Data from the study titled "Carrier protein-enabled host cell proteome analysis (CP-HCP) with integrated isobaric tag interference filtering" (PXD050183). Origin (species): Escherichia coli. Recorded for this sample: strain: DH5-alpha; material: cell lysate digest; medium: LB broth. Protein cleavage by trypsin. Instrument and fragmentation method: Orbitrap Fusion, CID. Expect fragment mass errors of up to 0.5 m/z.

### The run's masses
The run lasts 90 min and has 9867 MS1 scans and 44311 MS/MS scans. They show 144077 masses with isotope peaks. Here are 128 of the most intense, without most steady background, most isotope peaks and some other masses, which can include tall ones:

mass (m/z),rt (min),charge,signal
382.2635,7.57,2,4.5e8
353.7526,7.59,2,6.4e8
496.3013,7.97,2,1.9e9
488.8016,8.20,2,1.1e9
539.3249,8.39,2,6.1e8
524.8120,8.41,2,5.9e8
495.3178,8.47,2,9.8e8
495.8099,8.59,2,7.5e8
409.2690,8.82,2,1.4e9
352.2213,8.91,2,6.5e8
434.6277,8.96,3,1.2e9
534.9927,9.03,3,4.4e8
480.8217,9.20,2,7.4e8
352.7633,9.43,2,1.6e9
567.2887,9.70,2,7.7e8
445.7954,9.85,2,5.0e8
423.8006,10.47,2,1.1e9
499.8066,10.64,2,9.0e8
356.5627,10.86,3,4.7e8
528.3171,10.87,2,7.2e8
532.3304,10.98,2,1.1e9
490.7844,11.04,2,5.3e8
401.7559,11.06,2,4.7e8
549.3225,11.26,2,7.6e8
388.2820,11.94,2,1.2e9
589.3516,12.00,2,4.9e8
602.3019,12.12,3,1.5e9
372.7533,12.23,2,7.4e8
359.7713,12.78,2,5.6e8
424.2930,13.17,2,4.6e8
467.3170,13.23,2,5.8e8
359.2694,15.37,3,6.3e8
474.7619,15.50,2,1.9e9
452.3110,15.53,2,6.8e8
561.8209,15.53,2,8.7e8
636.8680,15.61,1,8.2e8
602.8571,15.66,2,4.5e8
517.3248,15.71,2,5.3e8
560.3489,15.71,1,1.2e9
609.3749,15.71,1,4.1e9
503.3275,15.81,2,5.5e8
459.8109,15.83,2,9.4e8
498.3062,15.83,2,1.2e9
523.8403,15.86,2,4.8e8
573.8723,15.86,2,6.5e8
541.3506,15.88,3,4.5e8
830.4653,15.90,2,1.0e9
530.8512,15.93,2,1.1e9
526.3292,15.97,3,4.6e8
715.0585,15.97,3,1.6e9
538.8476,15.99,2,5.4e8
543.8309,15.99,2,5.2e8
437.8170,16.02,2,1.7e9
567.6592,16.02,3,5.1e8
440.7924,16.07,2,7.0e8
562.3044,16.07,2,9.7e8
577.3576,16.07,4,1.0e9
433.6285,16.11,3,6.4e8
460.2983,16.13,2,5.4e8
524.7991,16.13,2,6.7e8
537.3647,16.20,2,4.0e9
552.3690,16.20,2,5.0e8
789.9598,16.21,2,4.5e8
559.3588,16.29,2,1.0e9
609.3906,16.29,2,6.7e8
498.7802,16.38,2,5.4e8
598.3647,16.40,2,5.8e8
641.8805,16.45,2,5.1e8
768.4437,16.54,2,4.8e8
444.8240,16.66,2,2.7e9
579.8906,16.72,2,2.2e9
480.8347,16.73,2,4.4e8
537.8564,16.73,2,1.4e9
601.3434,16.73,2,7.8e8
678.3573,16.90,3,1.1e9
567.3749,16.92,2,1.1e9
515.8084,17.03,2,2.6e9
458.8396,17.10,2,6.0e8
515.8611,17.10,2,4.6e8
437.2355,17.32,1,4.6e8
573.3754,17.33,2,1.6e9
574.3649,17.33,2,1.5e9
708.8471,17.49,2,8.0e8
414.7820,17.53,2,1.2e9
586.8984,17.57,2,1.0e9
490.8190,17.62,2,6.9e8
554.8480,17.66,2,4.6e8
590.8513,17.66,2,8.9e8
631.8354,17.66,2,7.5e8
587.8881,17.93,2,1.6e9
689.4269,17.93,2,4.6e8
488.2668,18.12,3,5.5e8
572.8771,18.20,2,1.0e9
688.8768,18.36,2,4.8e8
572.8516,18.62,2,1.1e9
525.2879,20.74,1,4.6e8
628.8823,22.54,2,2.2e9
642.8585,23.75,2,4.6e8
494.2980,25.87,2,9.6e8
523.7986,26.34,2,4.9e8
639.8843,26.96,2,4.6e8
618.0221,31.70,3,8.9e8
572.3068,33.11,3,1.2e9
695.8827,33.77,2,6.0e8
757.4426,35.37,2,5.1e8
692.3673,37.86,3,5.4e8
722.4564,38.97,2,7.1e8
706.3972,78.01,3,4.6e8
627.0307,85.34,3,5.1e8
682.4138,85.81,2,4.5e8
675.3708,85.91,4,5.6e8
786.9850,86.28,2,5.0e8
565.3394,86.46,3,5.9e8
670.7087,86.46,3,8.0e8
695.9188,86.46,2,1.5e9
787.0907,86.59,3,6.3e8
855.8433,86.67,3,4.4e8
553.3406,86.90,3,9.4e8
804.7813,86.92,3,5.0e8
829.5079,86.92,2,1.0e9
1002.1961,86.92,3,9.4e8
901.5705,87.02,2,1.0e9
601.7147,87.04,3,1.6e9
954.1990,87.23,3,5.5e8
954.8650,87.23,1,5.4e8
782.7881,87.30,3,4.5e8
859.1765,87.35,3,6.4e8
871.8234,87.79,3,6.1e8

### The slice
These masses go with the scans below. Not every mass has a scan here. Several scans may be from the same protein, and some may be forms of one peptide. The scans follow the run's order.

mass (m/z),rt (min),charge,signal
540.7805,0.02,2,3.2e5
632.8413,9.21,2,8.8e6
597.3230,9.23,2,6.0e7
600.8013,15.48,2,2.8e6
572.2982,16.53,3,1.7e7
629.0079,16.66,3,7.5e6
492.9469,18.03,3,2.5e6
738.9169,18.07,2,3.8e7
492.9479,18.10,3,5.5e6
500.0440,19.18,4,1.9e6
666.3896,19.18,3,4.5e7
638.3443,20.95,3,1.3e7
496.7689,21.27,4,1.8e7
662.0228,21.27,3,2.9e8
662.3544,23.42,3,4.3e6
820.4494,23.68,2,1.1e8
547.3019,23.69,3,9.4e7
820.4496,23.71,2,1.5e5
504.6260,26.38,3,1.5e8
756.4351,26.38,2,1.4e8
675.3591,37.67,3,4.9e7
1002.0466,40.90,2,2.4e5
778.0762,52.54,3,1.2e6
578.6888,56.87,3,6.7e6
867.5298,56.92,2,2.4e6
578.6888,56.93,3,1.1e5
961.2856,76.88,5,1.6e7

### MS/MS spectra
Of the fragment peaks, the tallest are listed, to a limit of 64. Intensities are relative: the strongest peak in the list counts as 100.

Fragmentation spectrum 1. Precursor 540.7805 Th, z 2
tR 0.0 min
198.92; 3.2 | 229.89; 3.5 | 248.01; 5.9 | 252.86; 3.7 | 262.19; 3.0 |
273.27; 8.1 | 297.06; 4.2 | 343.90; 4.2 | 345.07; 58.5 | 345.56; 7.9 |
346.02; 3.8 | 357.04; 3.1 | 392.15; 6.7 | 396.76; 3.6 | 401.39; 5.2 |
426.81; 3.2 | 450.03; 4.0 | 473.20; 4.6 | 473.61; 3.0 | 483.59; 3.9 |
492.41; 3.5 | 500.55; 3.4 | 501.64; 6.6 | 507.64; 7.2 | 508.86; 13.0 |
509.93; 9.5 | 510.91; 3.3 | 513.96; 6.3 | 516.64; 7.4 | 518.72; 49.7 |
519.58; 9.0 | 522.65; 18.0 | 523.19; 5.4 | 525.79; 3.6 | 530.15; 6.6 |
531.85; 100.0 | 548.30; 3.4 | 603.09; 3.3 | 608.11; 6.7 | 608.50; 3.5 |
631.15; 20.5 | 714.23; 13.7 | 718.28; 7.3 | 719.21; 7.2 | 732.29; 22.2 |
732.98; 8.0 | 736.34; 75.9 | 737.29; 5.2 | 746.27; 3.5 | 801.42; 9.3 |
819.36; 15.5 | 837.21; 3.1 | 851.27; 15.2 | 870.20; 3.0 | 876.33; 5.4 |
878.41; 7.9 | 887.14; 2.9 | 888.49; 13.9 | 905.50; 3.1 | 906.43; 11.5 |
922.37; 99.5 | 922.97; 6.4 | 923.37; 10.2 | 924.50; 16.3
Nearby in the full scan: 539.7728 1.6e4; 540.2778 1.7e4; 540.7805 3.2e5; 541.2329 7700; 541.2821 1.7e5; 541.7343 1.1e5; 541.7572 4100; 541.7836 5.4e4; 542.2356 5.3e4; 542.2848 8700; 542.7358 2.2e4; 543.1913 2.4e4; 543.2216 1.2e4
Peak identities: y_2 at 262.19 | b_1 at 345.07 | b_2 at 473.20 | b_3 at 530.15 | precursor-H2O 2+ at 531.85 | b_4 at 631.15 | b_5-H2O at 714.23 | y_7-H2O at 718.28 | b_5 at 732.29 | y_7 at 736.34 | y_7 isotope at 737.29 | b_6-H2O at 801.42 | b_6 at 819.36 | a_7 at 878.41 | b_7-H2O at 888.49 | b_7 at 906.43
Candidates, best first:
1. (tmt)-DQGTTSSR: secure, 99%

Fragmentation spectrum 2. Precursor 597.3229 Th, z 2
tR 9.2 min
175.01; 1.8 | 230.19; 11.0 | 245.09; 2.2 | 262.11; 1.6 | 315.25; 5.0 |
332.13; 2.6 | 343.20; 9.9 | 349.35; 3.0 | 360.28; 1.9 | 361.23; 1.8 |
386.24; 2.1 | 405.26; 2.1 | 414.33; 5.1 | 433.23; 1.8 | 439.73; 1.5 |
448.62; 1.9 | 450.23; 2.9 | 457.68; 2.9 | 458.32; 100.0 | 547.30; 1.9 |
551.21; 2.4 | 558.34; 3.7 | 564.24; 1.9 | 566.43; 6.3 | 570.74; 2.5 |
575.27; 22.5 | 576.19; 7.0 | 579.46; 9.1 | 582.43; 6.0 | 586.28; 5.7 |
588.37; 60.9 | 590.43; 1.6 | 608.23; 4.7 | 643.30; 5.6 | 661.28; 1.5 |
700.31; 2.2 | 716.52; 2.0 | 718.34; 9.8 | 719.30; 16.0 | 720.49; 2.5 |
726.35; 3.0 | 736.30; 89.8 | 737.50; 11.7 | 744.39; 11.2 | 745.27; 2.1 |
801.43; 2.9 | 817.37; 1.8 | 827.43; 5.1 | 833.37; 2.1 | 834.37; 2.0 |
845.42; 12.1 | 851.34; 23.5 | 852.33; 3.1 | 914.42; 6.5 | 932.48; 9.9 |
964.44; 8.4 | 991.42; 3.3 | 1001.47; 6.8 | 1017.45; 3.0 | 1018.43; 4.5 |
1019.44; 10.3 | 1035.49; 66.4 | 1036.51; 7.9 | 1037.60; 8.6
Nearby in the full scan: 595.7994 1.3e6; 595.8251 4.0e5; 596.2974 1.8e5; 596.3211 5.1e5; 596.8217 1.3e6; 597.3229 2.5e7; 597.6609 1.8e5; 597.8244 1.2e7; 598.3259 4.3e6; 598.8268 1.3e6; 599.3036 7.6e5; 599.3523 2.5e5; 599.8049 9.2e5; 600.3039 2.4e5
Compared with scan 1, the neutral mass is about 113.08 Da heavier. Shared peaks include that scan's y_2 and y_7. Moved by the same mass: scan 1's b_1 to 458.32 (b_2 here), b_2 to 586.28 (b_3 here), b_3 to 643.30 (b_4 here), b_4 to 744.39 (b_5 here), b_5 to 845.42 (b_6 here).
Peak identities: y_2-NH3 at 245.09 | y_2 at 262.11 | a_1 at 315.25 | y_3-NH3 at 332.13 | b_1 at 343.20 | y_4 at 450.23 | b_2 at 458.32 | y_5 at 551.21 | a_3 at 558.34 | b_3 at 586.28 | precursor-H2O 2+ at 588.37 | y_6 at 608.23 | b_4 at 643.30 | y_7-H2O at 718.34 | y_7-NH3 at 719.30 | y_7-NH3 isotope at 720.49 | b_5-H2O at 726.35 | y_7 at 736.30 | b_5 at 744.39 | b_5 isotope at 745.27 | b_6-H2O at 827.43 | y_8-H2O at 833.37 | b_6 at 845.42 | y_8 at 851.34 | y_8 isotope at 852.33 | b_7-H2O at 914.42 | b_7 at 932.48 | b_8-H2O at 1001.47 | b_8 at 1019.44
Candidates, best first:
1. (tmt)-LDQGTTSSR: secure, 99%

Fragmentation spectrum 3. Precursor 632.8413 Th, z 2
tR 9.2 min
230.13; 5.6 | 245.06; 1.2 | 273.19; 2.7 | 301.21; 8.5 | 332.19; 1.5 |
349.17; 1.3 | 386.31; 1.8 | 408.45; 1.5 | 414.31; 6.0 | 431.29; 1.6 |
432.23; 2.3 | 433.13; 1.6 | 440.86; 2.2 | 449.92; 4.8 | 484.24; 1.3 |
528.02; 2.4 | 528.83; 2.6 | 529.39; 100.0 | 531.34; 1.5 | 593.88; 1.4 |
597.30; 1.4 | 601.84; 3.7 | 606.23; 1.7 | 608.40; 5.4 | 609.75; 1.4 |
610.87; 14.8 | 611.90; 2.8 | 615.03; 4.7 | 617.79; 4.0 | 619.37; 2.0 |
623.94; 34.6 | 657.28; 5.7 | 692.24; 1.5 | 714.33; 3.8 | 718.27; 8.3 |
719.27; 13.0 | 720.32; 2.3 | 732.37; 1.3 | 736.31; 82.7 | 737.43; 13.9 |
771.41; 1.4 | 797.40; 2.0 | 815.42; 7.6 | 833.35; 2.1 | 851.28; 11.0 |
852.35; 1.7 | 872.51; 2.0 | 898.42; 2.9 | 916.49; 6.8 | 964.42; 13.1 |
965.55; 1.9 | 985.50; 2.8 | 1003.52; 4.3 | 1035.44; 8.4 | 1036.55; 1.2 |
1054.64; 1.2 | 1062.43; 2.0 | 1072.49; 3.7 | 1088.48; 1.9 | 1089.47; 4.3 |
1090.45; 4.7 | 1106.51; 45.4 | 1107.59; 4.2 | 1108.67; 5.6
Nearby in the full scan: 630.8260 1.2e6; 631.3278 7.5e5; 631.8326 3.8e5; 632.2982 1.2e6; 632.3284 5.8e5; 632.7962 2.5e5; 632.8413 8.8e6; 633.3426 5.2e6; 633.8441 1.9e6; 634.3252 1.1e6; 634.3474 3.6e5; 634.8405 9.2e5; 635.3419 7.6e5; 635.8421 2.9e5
Compared with scan 2, the neutral mass is about 71.04 Da heavier. Recurring here: that scan's y_6, y_7 and y_8. Moved by the same mass: scan 2's b_1 to 414.31 (b_2 here), b_2 to 529.39 (b_3 here), b_3 to 657.28 (b_4 here), b_4 to 714.33 (b_5 here), b_5 to 815.42 (b_6 here).
Peak identities: a_1 at 273.19 | b_1 at 301.21 | y_3 at 349.17 | b_2 at 414.31 | y_4-H2O at 432.23 | b_3 at 529.39 | y_6 at 608.40 | precursor-H2O 2+ at 623.94 | b_4 at 657.28 | b_5 at 714.33 | y_7-H2O at 718.27 | y_7-NH3 at 719.27 | y_7-NH3 isotope at 720.32 | y_7 at 736.31 | y_7 isotope at 737.43 | b_6 at 815.42 | y_8-H2O at 833.35 | y_8 at 851.28 | y_8 isotope at 852.35 | b_7-H2O at 898.42 | b_7 at 916.49 | y_9 at 964.42 | y_9 isotope at 965.55 | b_8-H2O at 985.50 | b_8 at 1003.52 | b_9-H2O at 1072.49 | b_9 at 1090.45
Candidates, best first:
1. (tmt)-ALDQGTTSSR: secure, 99%

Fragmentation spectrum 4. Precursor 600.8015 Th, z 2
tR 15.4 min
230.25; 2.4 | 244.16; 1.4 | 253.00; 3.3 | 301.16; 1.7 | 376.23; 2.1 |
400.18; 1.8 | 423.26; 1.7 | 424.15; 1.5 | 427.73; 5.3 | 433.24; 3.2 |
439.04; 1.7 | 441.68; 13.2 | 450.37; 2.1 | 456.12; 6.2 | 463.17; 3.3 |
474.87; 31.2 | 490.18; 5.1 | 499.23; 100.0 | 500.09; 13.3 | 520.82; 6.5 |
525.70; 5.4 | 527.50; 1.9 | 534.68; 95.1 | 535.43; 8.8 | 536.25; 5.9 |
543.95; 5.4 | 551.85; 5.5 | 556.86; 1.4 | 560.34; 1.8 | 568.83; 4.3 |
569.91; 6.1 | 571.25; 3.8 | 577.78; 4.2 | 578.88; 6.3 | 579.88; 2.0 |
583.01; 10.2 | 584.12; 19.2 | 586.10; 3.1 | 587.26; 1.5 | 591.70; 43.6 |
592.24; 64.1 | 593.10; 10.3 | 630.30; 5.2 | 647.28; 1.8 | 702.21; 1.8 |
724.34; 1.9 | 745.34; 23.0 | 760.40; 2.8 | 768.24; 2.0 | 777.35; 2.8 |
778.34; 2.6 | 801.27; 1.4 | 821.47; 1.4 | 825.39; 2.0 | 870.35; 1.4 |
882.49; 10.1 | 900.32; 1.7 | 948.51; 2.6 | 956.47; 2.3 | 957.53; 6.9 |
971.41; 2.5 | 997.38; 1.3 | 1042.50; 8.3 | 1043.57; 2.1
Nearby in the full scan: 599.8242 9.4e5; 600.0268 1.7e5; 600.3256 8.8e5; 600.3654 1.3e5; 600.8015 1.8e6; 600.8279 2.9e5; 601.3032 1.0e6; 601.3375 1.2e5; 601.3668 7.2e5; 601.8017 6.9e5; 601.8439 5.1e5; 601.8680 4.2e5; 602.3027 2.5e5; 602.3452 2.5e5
Peak identities: b_6 2+ or y_8-H2O 2+ at 441.68 | y_4 at 456.12 | b_3 at 499.23 | b_3 isotope at 500.09 | b_8 2+ at 534.68 | y_5 at 571.25 | precursor-H2O 2+ at 591.70 | b_4 at 630.30 | b_5 at 745.34 | b_6 at 882.49
Candidates, best first:
1. (tmt)-AVVMDHDAN: secure, 99%

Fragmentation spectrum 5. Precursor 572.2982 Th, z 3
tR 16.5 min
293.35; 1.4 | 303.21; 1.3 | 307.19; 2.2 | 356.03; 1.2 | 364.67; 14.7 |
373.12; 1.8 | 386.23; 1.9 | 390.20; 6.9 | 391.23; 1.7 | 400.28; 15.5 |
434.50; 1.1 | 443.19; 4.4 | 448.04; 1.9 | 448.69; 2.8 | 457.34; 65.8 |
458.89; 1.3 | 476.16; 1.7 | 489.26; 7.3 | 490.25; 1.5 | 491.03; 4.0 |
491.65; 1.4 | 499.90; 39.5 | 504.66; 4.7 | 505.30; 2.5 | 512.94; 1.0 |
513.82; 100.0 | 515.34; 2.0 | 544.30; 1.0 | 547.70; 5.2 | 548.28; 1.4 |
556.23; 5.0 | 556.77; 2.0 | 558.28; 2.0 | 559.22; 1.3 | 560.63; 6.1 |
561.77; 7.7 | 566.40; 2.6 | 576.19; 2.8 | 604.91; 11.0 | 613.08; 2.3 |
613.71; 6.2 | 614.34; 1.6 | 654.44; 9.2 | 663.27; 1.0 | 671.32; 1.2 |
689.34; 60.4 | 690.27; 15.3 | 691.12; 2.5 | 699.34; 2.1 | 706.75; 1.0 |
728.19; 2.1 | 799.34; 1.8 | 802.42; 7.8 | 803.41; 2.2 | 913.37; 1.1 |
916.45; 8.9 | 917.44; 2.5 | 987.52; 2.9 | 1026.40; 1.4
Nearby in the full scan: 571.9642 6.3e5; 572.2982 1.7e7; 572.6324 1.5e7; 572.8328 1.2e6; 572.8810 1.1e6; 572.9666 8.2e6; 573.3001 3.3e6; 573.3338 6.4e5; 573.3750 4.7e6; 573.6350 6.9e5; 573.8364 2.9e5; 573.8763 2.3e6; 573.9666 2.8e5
Peak identities: b_3 2+ at 307.19 | b_4 2+ at 364.67 | y_3 at 390.20 | y_3 isotope at 391.23 | b_5 2+ at 400.28 | b_6 2+ at 457.34 | y_4 at 489.26 | y_4 isotope at 490.25 | b_7-H2O 2+ at 504.66 | b_7 2+ at 513.82 | y_5-H2O at 558.28 | y_5 at 576.19 | b_9-H2O 2+ at 604.91 | b_9 2+ at 613.71 | b_10-H2O 2+ at 654.44 | y_6 at 689.34 | y_6 isotope at 690.27 | b_4 at 728.19 | y_7 at 802.42 | y_7 isotope at 803.41 | b_6 at 913.37 | y_8 at 916.45 | y_8 isotope at 917.44 | y_9 at 987.52
Candidates, best first:
1. (tmt)-MDHDANIISVSQR: secure, 99%

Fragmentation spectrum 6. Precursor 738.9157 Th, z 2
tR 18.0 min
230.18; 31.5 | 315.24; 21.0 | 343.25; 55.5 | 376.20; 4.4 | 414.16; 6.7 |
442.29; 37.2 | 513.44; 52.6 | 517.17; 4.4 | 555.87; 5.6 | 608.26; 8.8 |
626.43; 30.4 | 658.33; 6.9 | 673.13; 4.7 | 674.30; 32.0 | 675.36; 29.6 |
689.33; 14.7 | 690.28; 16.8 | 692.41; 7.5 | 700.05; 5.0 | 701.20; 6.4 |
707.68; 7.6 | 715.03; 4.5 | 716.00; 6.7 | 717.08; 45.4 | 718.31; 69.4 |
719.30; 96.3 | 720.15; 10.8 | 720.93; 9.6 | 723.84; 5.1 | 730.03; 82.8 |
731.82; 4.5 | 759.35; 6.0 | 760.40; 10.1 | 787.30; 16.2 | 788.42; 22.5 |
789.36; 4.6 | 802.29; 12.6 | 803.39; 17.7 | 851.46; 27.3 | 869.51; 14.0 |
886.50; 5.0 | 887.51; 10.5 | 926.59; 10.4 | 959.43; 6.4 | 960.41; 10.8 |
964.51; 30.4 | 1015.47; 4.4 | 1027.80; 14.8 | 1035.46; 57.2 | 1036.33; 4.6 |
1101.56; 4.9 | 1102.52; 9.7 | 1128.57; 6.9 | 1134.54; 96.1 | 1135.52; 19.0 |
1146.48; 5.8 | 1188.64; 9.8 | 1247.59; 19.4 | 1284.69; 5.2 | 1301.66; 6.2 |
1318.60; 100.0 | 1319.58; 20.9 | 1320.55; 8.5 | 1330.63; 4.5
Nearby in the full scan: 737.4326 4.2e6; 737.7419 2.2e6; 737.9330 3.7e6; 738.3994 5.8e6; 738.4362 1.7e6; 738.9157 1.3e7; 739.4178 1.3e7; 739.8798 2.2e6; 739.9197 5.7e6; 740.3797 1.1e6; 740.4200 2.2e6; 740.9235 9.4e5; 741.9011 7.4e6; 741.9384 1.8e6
Relative to scan 3, this peptide measures about 212.15 Da heavier. The peaks in common include that scan's y_6, y_8 and y_9. Shifted by that mass: scan 3's b_1 to 513.44 (b_3 here), b_2 to 626.43 (b_4 here), b_4 to 869.51 (b_6 here), b_5 to 926.59 (b_7 here), b_7 to 1128.57 (b_9 here).
Peak identities: a_1 at 315.24 | b_1 at 343.25 | b_2 at 442.29 | b_3 at 513.44 | y_6 at 608.26 | b_4 at 626.43 | y_7-NH3 at 719.30 | y_7-NH3 isotope at 720.15 | precursor-H2O 2+ at 730.03 | y_8 at 851.46 | b_6 at 869.51 | b_7 at 926.59 | y_9 at 964.51 | y_10 at 1035.46 | y_10 isotope at 1036.33 | b_9 at 1128.57 | y_11 at 1134.54 | y_11 isotope at 1135.52 | b_11-H2O at 1284.69
Candidates, best first:
1. (tmt)-IVALDQGTTSSR: secure, 99%

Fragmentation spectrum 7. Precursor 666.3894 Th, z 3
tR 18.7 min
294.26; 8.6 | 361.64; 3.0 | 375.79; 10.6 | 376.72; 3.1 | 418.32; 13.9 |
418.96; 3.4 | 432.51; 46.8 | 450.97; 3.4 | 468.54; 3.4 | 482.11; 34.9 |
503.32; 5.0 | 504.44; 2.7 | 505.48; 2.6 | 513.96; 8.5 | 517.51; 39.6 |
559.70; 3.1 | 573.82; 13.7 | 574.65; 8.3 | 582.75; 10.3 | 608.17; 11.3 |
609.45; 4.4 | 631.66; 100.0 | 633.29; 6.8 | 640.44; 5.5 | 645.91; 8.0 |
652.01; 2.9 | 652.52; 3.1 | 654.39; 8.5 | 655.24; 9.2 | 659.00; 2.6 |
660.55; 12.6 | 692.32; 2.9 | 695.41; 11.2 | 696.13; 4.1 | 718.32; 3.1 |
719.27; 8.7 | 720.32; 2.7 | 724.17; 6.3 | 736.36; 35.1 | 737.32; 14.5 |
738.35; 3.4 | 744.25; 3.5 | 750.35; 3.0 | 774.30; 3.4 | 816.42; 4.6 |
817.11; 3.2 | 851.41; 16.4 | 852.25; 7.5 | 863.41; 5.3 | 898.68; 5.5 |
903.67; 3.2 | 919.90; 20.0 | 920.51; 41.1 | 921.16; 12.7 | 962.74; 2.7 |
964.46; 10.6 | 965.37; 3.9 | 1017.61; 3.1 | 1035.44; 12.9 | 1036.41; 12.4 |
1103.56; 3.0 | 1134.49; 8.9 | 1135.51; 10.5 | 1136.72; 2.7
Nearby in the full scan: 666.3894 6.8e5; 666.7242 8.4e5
Against scan 6, the neutral mass is about 520.33 Da heavier. The peaks in common include scan 6's y_6, y_8, y_9, y_10 and y_11. Moved by the same mass: that scan's b_2 to 962.74 (b_4 here).
Peak identities: b_1 2+ at 294.26 | b_2 2+ at 375.79 | b_3 2+ at 432.51 | b_5 2+ at 517.51 | b_6 2+ at 573.82 | y_6 at 608.17 | b_7 2+ at 631.66 | precursor-H2O 3+ at 660.55 | b_8 2+ at 695.41 | y_7-H2O at 718.32 | y_7-NH3 at 719.27 | y_7-NH3 isotope at 720.32 | y_7 at 736.36 | y_7 isotope at 737.32 | y_8 at 851.41 | y_8 isotope at 852.25 | b_4 at 962.74 | y_9 at 964.46 | y_9 isotope at 965.37 | y_10 at 1035.44 | y_11 at 1134.49
Candidates, best first:
1. (tmt)-K(tmt)YIVALDQGTTSSR: secure, 99%

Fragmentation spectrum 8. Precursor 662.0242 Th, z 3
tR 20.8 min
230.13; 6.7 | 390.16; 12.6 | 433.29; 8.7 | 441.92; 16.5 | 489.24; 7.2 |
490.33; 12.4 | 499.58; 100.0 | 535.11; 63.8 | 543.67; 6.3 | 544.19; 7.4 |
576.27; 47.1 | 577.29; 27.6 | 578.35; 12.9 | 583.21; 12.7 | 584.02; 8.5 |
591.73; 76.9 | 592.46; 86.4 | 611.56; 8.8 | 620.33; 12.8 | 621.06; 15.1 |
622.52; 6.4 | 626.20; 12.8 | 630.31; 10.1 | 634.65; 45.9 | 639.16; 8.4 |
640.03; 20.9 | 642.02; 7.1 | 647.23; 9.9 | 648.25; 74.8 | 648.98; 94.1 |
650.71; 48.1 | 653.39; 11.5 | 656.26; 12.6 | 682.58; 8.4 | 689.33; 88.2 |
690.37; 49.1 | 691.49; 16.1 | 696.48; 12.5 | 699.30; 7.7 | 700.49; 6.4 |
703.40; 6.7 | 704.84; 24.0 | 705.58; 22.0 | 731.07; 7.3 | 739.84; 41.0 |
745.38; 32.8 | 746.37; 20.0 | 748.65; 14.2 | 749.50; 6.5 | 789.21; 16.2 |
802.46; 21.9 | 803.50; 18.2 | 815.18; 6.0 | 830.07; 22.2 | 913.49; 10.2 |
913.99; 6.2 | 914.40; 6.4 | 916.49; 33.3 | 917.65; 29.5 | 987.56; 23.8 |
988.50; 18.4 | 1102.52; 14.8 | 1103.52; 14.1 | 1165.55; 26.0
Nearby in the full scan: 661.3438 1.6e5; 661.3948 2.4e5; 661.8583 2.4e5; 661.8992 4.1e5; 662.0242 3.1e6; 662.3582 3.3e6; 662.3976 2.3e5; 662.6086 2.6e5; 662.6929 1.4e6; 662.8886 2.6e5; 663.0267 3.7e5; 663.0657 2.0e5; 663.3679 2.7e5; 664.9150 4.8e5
Against scan 5, the neutral mass is about 269.18 Da heavier. Recurring here: scan 5's y_3, y_4, y_5, y_6, y_7, y_8 and y_9. Shifted by that mass, divided by the ion's charge: scan 5's b_3 2+ to 441.92 (b_6 2+ here), b_5 2+ to 535.11 (b_8 2+ here), b_6 2+ to 591.73 (b_9 2+ here), b_7 2+ to 648.25 (b_10 2+ here), b_9 2+ to 748.65 (b_12 2+ here).
Peak identities: y_3 at 390.16 | b_6 2+ at 441.92 | y_4 at 489.24 | b_8 2+ at 535.11 | y_5 at 576.27 | b_9 2+ at 591.73 | y_11 2+ at 620.33 | b_4 at 630.31 | b_10 2+ at 648.25 | precursor-H2O 3+ at 656.26 | y_6 at 689.33 | y_6 isotope at 690.37 | b_11 2+ at 704.84 | b_5 at 745.38 | b_5 isotope at 746.37 | b_12 2+ at 748.65 | y_7 at 802.46 | y_8 at 916.49 | y_9 at 987.56 | y_9 isotope at 988.50 | y_10 at 1102.52 | b_9-NH3 at 1165.55
Candidates, best first:
1. (tmt)-AVVMDHDANIISVSQR: secure, 99%

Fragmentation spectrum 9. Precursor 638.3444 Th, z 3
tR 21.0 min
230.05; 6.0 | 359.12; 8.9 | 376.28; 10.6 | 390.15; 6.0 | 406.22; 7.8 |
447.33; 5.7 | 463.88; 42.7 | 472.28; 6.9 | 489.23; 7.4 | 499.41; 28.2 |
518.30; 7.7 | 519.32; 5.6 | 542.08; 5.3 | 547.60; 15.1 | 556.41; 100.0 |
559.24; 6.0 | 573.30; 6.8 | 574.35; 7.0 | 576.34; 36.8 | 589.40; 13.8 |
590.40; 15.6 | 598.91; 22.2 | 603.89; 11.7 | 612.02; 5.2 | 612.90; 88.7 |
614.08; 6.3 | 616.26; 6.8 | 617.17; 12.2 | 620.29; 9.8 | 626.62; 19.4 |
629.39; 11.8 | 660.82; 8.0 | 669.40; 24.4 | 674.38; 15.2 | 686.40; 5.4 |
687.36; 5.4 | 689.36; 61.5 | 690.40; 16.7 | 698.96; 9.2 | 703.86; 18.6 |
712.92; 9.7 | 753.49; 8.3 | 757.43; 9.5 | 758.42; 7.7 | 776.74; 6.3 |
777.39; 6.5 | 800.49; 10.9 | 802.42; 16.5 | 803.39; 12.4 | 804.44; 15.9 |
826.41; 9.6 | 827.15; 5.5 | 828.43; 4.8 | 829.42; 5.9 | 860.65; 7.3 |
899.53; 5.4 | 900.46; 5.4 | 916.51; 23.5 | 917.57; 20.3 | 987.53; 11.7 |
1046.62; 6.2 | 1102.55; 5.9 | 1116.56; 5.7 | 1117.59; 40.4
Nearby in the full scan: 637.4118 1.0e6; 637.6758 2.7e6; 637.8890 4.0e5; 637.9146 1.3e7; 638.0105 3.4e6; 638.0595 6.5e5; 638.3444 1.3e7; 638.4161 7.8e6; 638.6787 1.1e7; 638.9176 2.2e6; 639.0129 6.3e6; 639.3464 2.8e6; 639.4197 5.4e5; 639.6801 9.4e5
Compared with scan 8, this peptide measures about 71.04 Da lighter. Recurring here: scan 8's y_4, y_5, y_6, y_7, y_8, y_9, y_10 and y_11 2+. Moved by the same mass, divided by the ion's charge: scan 8's b_5 to 674.38 (b_4 here), b_6 2+ to 406.22 (b_5 2+ here), b_8 2+ to 499.41 (b_7 2+ here), b_9 2+ to 556.41 (b_8 2+ here), b_10 2+ to 612.90 (b_9 2+ here).
Peak identities: y_3 at 390.15 | b_5 2+ at 406.22 | b_6 2+ at 463.88 | y_4-NH3 at 472.28 | y_4 at 489.23 | b_7 2+ at 499.41 | b_8 2+ at 556.41 | y_5 at 576.34 | b_9-H2O 2+ at 603.89 | b_9 2+ at 612.90 | y_11 2+ at 620.29 | b_4 at 674.38 | y_6 at 689.36 | y_6 isotope at 690.40 | b_11-H2O 2+ at 703.86 | b_11 2+ at 712.92 | b_12-H2O 2+ at 753.49 | y_7 at 802.42 | y_8 at 916.51 | y_9 at 987.53 | y_10 at 1102.55
Candidates, best first:
1. (tmt)-VVMDHDANIISVSQR: secure, 99%

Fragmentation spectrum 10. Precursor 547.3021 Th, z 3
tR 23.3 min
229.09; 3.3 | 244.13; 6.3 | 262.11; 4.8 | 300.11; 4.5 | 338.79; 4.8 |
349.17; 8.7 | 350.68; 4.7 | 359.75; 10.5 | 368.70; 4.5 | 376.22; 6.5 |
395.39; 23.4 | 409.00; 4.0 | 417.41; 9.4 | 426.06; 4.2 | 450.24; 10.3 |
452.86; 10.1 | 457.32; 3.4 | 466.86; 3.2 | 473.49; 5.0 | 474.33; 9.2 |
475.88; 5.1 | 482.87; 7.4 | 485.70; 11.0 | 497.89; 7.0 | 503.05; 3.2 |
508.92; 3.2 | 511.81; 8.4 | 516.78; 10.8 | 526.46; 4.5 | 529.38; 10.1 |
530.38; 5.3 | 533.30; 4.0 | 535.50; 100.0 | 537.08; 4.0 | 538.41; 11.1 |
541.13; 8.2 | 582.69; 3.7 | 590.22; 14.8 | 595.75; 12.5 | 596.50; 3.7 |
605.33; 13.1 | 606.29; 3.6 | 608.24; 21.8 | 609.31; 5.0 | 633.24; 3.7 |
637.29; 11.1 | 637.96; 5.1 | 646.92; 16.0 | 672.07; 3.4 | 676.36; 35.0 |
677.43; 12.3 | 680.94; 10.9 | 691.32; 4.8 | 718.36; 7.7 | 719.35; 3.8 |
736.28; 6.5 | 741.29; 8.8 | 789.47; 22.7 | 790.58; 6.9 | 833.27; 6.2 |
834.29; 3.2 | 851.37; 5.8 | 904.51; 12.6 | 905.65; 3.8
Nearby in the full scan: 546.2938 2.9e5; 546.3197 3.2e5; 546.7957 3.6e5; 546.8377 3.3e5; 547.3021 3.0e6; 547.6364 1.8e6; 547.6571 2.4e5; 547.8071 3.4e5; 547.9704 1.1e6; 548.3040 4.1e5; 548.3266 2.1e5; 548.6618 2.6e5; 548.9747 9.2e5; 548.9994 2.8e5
Relative to scan 6, this peptide measures about 163.07 Da heavier. The peaks in common include scan 6's y_6 and y_8. Shifted by that mass: scan 6's b_2 to 605.33 (b_3 here), b_3 to 676.36 (b_4 here), b_4 to 789.47 (b_5 here).
Peak identities: y_2-H2O at 244.13 | y_2 at 262.11 | y_3 at 349.17 | y_7-H2O 2+ at 359.75 | y_7 2+ at 368.70 | b_5 2+ at 395.39 | y_4 at 450.24 | b_6 2+ at 452.86 | y_9 2+ at 482.87 | b_7 2+ at 516.78 | y_5-H2O at 533.30 | y_6-H2O at 590.22 | b_9 2+ at 595.75 | b_3 at 605.33 | b_3 isotope at 606.29 | y_6 at 608.24 | y_6 isotope at 609.31 | b_10-H2O 2+ at 637.29 | b_4 at 676.36 | b_4 isotope at 677.43 | b_11-H2O 2+ at 680.94 | y_7-H2O at 718.36 | y_7-H2O isotope at 719.35 | y_7 at 736.28 | b_5 at 789.47 | b_5 isotope at 790.58 | y_8 at 851.37 | b_6 at 904.51 | b_6 isotope at 905.65
Candidates, best first:
1. (tmt)-YIVALDQGTTSSR: secure, 99%

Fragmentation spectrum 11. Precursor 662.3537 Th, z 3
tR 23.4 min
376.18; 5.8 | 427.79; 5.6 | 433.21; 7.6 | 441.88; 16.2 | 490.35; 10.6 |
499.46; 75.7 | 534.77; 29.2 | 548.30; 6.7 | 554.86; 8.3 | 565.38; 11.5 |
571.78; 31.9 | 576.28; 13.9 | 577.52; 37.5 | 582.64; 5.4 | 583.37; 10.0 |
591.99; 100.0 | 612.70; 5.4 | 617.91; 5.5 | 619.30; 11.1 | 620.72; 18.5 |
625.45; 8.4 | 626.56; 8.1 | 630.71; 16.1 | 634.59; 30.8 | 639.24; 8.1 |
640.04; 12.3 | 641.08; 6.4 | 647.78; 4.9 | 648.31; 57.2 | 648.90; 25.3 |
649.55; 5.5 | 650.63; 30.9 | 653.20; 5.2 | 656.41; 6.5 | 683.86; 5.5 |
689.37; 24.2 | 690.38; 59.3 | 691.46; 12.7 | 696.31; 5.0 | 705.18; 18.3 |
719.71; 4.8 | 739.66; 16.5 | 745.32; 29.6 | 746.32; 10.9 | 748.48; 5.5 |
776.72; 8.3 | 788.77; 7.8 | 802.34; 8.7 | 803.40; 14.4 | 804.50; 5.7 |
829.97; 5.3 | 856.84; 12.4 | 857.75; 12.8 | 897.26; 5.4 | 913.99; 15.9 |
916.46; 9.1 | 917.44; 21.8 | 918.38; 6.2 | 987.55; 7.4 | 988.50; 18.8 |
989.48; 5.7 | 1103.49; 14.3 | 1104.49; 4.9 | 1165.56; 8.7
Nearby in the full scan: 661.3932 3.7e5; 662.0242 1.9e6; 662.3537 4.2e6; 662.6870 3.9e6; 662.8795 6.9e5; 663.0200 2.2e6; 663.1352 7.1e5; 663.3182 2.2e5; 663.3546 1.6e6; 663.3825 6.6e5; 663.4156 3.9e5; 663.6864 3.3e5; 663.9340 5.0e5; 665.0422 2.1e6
Compared with scan 8, this peptide measures about 0.99 Da heavier. Shared peaks include scan 8's b_5, b_6 2+, b_8 2+, b_9 2+, b_10 2+, b_11 2+, b_12 2+ and y_11 2+.
Peak identities: b_6 2+ at 441.88 | b_7 2+ at 499.46 | b_8 2+ at 534.77 | b_9 2+ at 591.99 | y_11 2+ at 620.72 | b_10-H2O 2+ at 639.24 | b_10 2+ at 648.31 | y_6 at 690.38 | y_6 isotope at 691.46 | b_11 2+ at 705.18 | b_5 at 745.32 | b_5 isotope at 746.32 | b_12 2+ at 748.48 | y_7 at 803.40 | y_7 isotope at 804.50 | y_8 at 917.44 | y_8 isotope at 918.38 | y_9 at 988.50 | y_9 isotope at 989.48 | y_10 at 1103.49 | y_10 isotope at 1104.49 | b_9-NH3 at 1165.56
Candidates, best first:
1. (tmt)-AVVMDHDANIISVSQ(deam)R: probable, 90%

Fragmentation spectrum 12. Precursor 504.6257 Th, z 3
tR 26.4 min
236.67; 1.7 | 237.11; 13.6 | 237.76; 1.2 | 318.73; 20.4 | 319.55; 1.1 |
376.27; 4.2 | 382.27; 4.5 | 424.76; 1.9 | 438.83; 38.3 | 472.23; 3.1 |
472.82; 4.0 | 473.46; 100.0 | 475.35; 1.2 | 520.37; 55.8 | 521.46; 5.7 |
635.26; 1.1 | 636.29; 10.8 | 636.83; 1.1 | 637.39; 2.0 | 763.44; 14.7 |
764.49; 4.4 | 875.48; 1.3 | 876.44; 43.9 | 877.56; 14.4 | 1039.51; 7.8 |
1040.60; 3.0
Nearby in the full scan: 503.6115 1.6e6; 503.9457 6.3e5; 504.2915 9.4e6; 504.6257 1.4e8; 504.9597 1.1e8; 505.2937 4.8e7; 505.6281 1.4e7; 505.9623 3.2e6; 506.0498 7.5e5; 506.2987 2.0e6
Peak identities: y_2 2+ at 237.11 | y_3 2+ at 318.73 | y_1 at 376.27 | b_4 2+ at 382.27 | b_5 2+ at 438.83 | y_2 at 473.46 | b_6 2+ at 520.37 | y_3 at 636.29 | b_4 at 763.44 | b_4 isotope at 764.49 | b_5 at 876.44 | b_6 at 1039.51 | b_6 isotope at 1040.60
Candidates, best first:
1. (tmt)-EFEQIYPK(tmt): secure, 99%

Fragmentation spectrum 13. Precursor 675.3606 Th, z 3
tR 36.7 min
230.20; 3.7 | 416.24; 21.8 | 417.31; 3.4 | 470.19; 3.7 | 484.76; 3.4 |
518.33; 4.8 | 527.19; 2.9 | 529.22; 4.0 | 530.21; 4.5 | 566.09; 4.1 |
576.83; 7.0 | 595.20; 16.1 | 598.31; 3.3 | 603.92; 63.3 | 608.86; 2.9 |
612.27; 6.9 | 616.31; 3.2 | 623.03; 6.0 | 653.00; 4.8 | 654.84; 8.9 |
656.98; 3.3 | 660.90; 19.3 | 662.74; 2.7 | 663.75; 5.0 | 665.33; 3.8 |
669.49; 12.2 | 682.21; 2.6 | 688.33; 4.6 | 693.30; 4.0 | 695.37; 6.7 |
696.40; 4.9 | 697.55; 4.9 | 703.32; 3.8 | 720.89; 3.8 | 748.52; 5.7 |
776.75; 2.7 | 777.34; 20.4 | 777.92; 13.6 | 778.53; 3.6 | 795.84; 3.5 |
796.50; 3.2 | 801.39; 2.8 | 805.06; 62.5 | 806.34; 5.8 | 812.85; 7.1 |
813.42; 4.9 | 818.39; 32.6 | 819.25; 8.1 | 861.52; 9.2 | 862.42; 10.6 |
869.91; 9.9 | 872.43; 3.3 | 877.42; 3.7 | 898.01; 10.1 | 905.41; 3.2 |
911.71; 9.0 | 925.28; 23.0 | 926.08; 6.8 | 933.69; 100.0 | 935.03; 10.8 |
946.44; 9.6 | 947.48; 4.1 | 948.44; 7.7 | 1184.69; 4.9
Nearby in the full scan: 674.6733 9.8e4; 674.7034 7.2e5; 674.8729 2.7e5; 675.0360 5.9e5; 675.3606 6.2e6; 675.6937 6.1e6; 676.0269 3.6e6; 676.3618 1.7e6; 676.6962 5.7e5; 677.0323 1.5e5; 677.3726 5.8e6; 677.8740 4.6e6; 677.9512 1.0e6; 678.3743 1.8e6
Peak identities: no ion series assigned
Candidates, best first: unknown

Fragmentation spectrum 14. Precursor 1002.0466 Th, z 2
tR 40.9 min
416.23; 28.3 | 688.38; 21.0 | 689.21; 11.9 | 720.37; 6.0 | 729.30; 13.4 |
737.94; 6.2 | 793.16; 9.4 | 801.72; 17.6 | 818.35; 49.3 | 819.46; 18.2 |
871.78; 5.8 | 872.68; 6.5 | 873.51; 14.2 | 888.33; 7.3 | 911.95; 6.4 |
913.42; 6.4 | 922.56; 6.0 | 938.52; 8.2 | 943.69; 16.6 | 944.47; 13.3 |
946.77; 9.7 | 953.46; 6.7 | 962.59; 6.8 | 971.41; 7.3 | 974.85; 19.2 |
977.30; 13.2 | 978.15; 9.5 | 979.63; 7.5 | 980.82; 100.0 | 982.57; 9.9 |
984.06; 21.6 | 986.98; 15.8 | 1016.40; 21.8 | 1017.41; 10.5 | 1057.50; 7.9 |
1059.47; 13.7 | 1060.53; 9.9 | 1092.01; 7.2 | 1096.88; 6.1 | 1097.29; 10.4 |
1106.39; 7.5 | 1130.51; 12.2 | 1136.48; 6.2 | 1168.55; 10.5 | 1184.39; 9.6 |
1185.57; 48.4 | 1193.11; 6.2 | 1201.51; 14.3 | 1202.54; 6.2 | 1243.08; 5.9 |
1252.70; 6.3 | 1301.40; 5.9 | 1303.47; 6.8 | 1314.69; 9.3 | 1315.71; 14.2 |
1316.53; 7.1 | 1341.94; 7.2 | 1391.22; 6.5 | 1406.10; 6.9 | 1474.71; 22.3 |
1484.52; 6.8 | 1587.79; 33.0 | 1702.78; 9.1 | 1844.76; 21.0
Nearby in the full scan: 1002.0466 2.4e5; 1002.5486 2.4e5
Peak identities: b_2 at 416.23 | y_14 2+ at 737.94 | b_6 at 818.35 | b_6 isotope at 819.46 | y_8 at 873.51 | y_9 at 944.47 | y_10 at 1057.50 | b_8 at 1059.47 | b_8 isotope at 1060.53 | b_9 at 1130.51 | y_11-NH3 at 1168.55 | y_11 at 1185.57 | b_10 at 1201.51 | b_10 isotope at 1202.54 | b_11 at 1314.69 | y_14 at 1474.71 | y_15 at 1587.79 | y_16 at 1702.78
Candidates, best first:
1. (tmt)-ADISSDQIAAIGITNQ(deam)R: favoured, 65%
2. (tmt)-ADISSDQIAAIGITN(deam)QR: outside chance, 25%

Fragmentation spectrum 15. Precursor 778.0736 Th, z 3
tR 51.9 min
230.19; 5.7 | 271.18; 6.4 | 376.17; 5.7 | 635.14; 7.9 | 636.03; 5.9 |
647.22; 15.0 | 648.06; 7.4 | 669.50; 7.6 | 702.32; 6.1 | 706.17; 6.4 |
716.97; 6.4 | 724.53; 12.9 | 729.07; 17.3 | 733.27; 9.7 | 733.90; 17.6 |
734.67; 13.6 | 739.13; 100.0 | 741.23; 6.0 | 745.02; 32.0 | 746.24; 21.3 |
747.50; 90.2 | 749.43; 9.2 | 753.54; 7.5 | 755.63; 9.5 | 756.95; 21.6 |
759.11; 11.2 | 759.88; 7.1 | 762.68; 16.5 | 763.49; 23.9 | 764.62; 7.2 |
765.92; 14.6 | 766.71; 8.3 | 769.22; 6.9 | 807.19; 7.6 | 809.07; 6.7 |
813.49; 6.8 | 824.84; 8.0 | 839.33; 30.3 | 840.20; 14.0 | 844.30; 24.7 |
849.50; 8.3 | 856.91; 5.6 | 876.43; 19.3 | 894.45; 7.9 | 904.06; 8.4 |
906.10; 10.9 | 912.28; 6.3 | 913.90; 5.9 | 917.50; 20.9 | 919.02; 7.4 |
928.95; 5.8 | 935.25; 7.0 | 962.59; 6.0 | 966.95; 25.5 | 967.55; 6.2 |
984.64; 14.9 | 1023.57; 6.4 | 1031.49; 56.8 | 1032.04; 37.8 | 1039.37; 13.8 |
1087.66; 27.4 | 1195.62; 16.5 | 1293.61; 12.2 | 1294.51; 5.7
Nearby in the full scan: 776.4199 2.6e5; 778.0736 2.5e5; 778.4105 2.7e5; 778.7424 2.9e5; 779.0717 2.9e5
Compared with scan 12, the neutral mass is about 820.34 Da heavier. The peaks in common include that scan's b_4, b_5 and b_6. Moved by the same mass, divided by the ion's charge: that scan's y_2 to 1293.61 (y_9 here), y_2 2+ to 647.22 (y_9 2+ here), y_3 2+ to 729.07 (y_10 2+ here).
Peak identities: y_2 at 271.18 | b_3 at 635.14 | y_9 2+ at 647.22 | y_10 2+ at 729.07 | b_14 3+ at 733.90 | b_8 2+ at 747.50 | b_4 at 763.49 | b_4 isotope at 764.62 | b_10 2+ at 824.84 | y_7 at 839.33 | y_7 isotope at 840.20 | y_12 2+ at 849.50 | b_5 at 876.43 | y_13 2+ at 913.90 | b_11 2+ at 917.50 | b_12 2+ at 966.95 | b_13 2+ at 1031.49 | b_6 at 1039.37 | y_9 at 1293.61 | y_9 isotope at 1294.51
Candidates, best first:
1. (tmt)-EFEQIYPK(tmt)PGWVEHD: secure, 99%

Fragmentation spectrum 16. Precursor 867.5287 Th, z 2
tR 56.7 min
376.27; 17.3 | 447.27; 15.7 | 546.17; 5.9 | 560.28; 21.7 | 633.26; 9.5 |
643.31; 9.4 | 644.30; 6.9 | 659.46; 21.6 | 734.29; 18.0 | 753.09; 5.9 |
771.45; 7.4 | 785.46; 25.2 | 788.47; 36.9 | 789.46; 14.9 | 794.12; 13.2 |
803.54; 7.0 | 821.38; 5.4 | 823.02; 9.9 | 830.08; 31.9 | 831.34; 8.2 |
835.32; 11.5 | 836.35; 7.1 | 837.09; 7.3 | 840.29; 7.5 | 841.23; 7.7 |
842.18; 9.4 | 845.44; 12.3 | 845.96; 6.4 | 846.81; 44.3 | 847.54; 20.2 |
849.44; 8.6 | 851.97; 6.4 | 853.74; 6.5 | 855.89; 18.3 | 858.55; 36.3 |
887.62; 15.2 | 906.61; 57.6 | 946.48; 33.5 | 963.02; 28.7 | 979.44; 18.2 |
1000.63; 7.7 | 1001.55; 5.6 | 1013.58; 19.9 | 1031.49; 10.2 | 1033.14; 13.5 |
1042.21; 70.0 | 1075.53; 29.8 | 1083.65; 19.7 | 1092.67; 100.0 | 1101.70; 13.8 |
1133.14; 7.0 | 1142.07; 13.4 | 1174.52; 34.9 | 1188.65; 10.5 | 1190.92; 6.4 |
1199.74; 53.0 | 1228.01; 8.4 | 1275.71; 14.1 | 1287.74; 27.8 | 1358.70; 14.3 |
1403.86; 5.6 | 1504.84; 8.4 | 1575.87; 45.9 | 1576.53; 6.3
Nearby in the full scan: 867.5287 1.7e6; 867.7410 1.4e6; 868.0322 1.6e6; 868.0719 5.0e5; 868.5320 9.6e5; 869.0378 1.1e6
Peak identities: y_1 at 376.27 | y_2 at 447.27 | b_3 at 546.17 | y_3 at 560.28 | b_4 at 633.26 | y_4 at 659.46 | b_5 at 734.29 | y_5-NH3 at 771.45 | y_5 at 788.47 | y_5 isotope at 789.46 | b_6 at 847.54 | precursor-H2O 2+ at 858.55 | y_6 at 887.62 | b_7 at 946.48 | y_7 at 1000.63 | y_7 isotope at 1001.55 | b_8 at 1075.53 | y_8-H2O at 1083.65 | y_8 at 1101.70 | b_9 at 1174.52 | y_9 at 1188.65 | y_10 at 1275.71 | b_10 at 1287.74 | b_11 at 1358.70 | y_11 at 1403.86
Candidates, best first:
1. (tmt)-TQSSTLVEVLAK(tmt): secure, 99%

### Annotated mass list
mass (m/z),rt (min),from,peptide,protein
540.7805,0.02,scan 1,(tmt)-DQGTTSSR,glpK
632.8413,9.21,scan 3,(tmt)-ALDQGTTSSR,glpK
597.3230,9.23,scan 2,(tmt)-LDQGTTSSR,glpK
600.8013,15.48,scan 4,(tmt)-AVVMDHDAN,glpK
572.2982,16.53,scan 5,(tmt)-MDHDANIISVSQR,glpK
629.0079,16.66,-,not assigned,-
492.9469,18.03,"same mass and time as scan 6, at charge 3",(tmt)-IVALDQGTTSSR,glpK
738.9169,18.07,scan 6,(tmt)-IVALDQGTTSSR,glpK
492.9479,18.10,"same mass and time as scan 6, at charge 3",(tmt)-IVALDQGTTSSR,glpK
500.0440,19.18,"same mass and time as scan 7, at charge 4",(tmt)-K(tmt)YIVALDQGTTSSR,glpK
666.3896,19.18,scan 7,(tmt)-K(tmt)YIVALDQGTTSSR,glpK
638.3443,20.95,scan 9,(tmt)-VVMDHDANIISVSQR,glpK
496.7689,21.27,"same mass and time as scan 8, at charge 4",(tmt)-AVVMDHDANIISVSQR,glpK
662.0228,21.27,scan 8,(tmt)-AVVMDHDANIISVSQR,glpK
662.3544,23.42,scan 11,(tmt)-AVVMDHDANIISVSQ(deam)R,glpK
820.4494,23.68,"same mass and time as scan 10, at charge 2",(tmt)-YIVALDQGTTSSR,glpK
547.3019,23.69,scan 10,(tmt)-YIVALDQGTTSSR,glpK
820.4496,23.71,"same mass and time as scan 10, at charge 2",(tmt)-YIVALDQGTTSSR,glpK
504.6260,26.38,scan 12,(tmt)-EFEQIYPK(tmt),glpK
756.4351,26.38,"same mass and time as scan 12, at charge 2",(tmt)-EFEQIYPK(tmt),glpK
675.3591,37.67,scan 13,not assigned,-
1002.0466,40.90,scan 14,(tmt)-ADISSDQIAAIGITNQ(deam)R (site uncertain),glpK
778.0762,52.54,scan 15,(tmt)-EFEQIYPK(tmt)PGWVEHD,glpK
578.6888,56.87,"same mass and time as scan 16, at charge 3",(tmt)-TQSSTLVEVLAK(tmt),glpK
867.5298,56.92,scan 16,(tmt)-TQSSTLVEVLAK(tmt),glpK
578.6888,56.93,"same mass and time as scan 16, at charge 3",(tmt)-TQSSTLVEVLAK(tmt),glpK
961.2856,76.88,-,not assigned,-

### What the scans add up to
- Scans 1, 2, 3, 4, 5, 6, 7, 8, 9, 10, 11, 12, 14, 15 and 16: 14 peptides of Glycerol kinase (glpK, P0A6F4). These scans cover residues 5-49 and 56-84 of its 502 residues.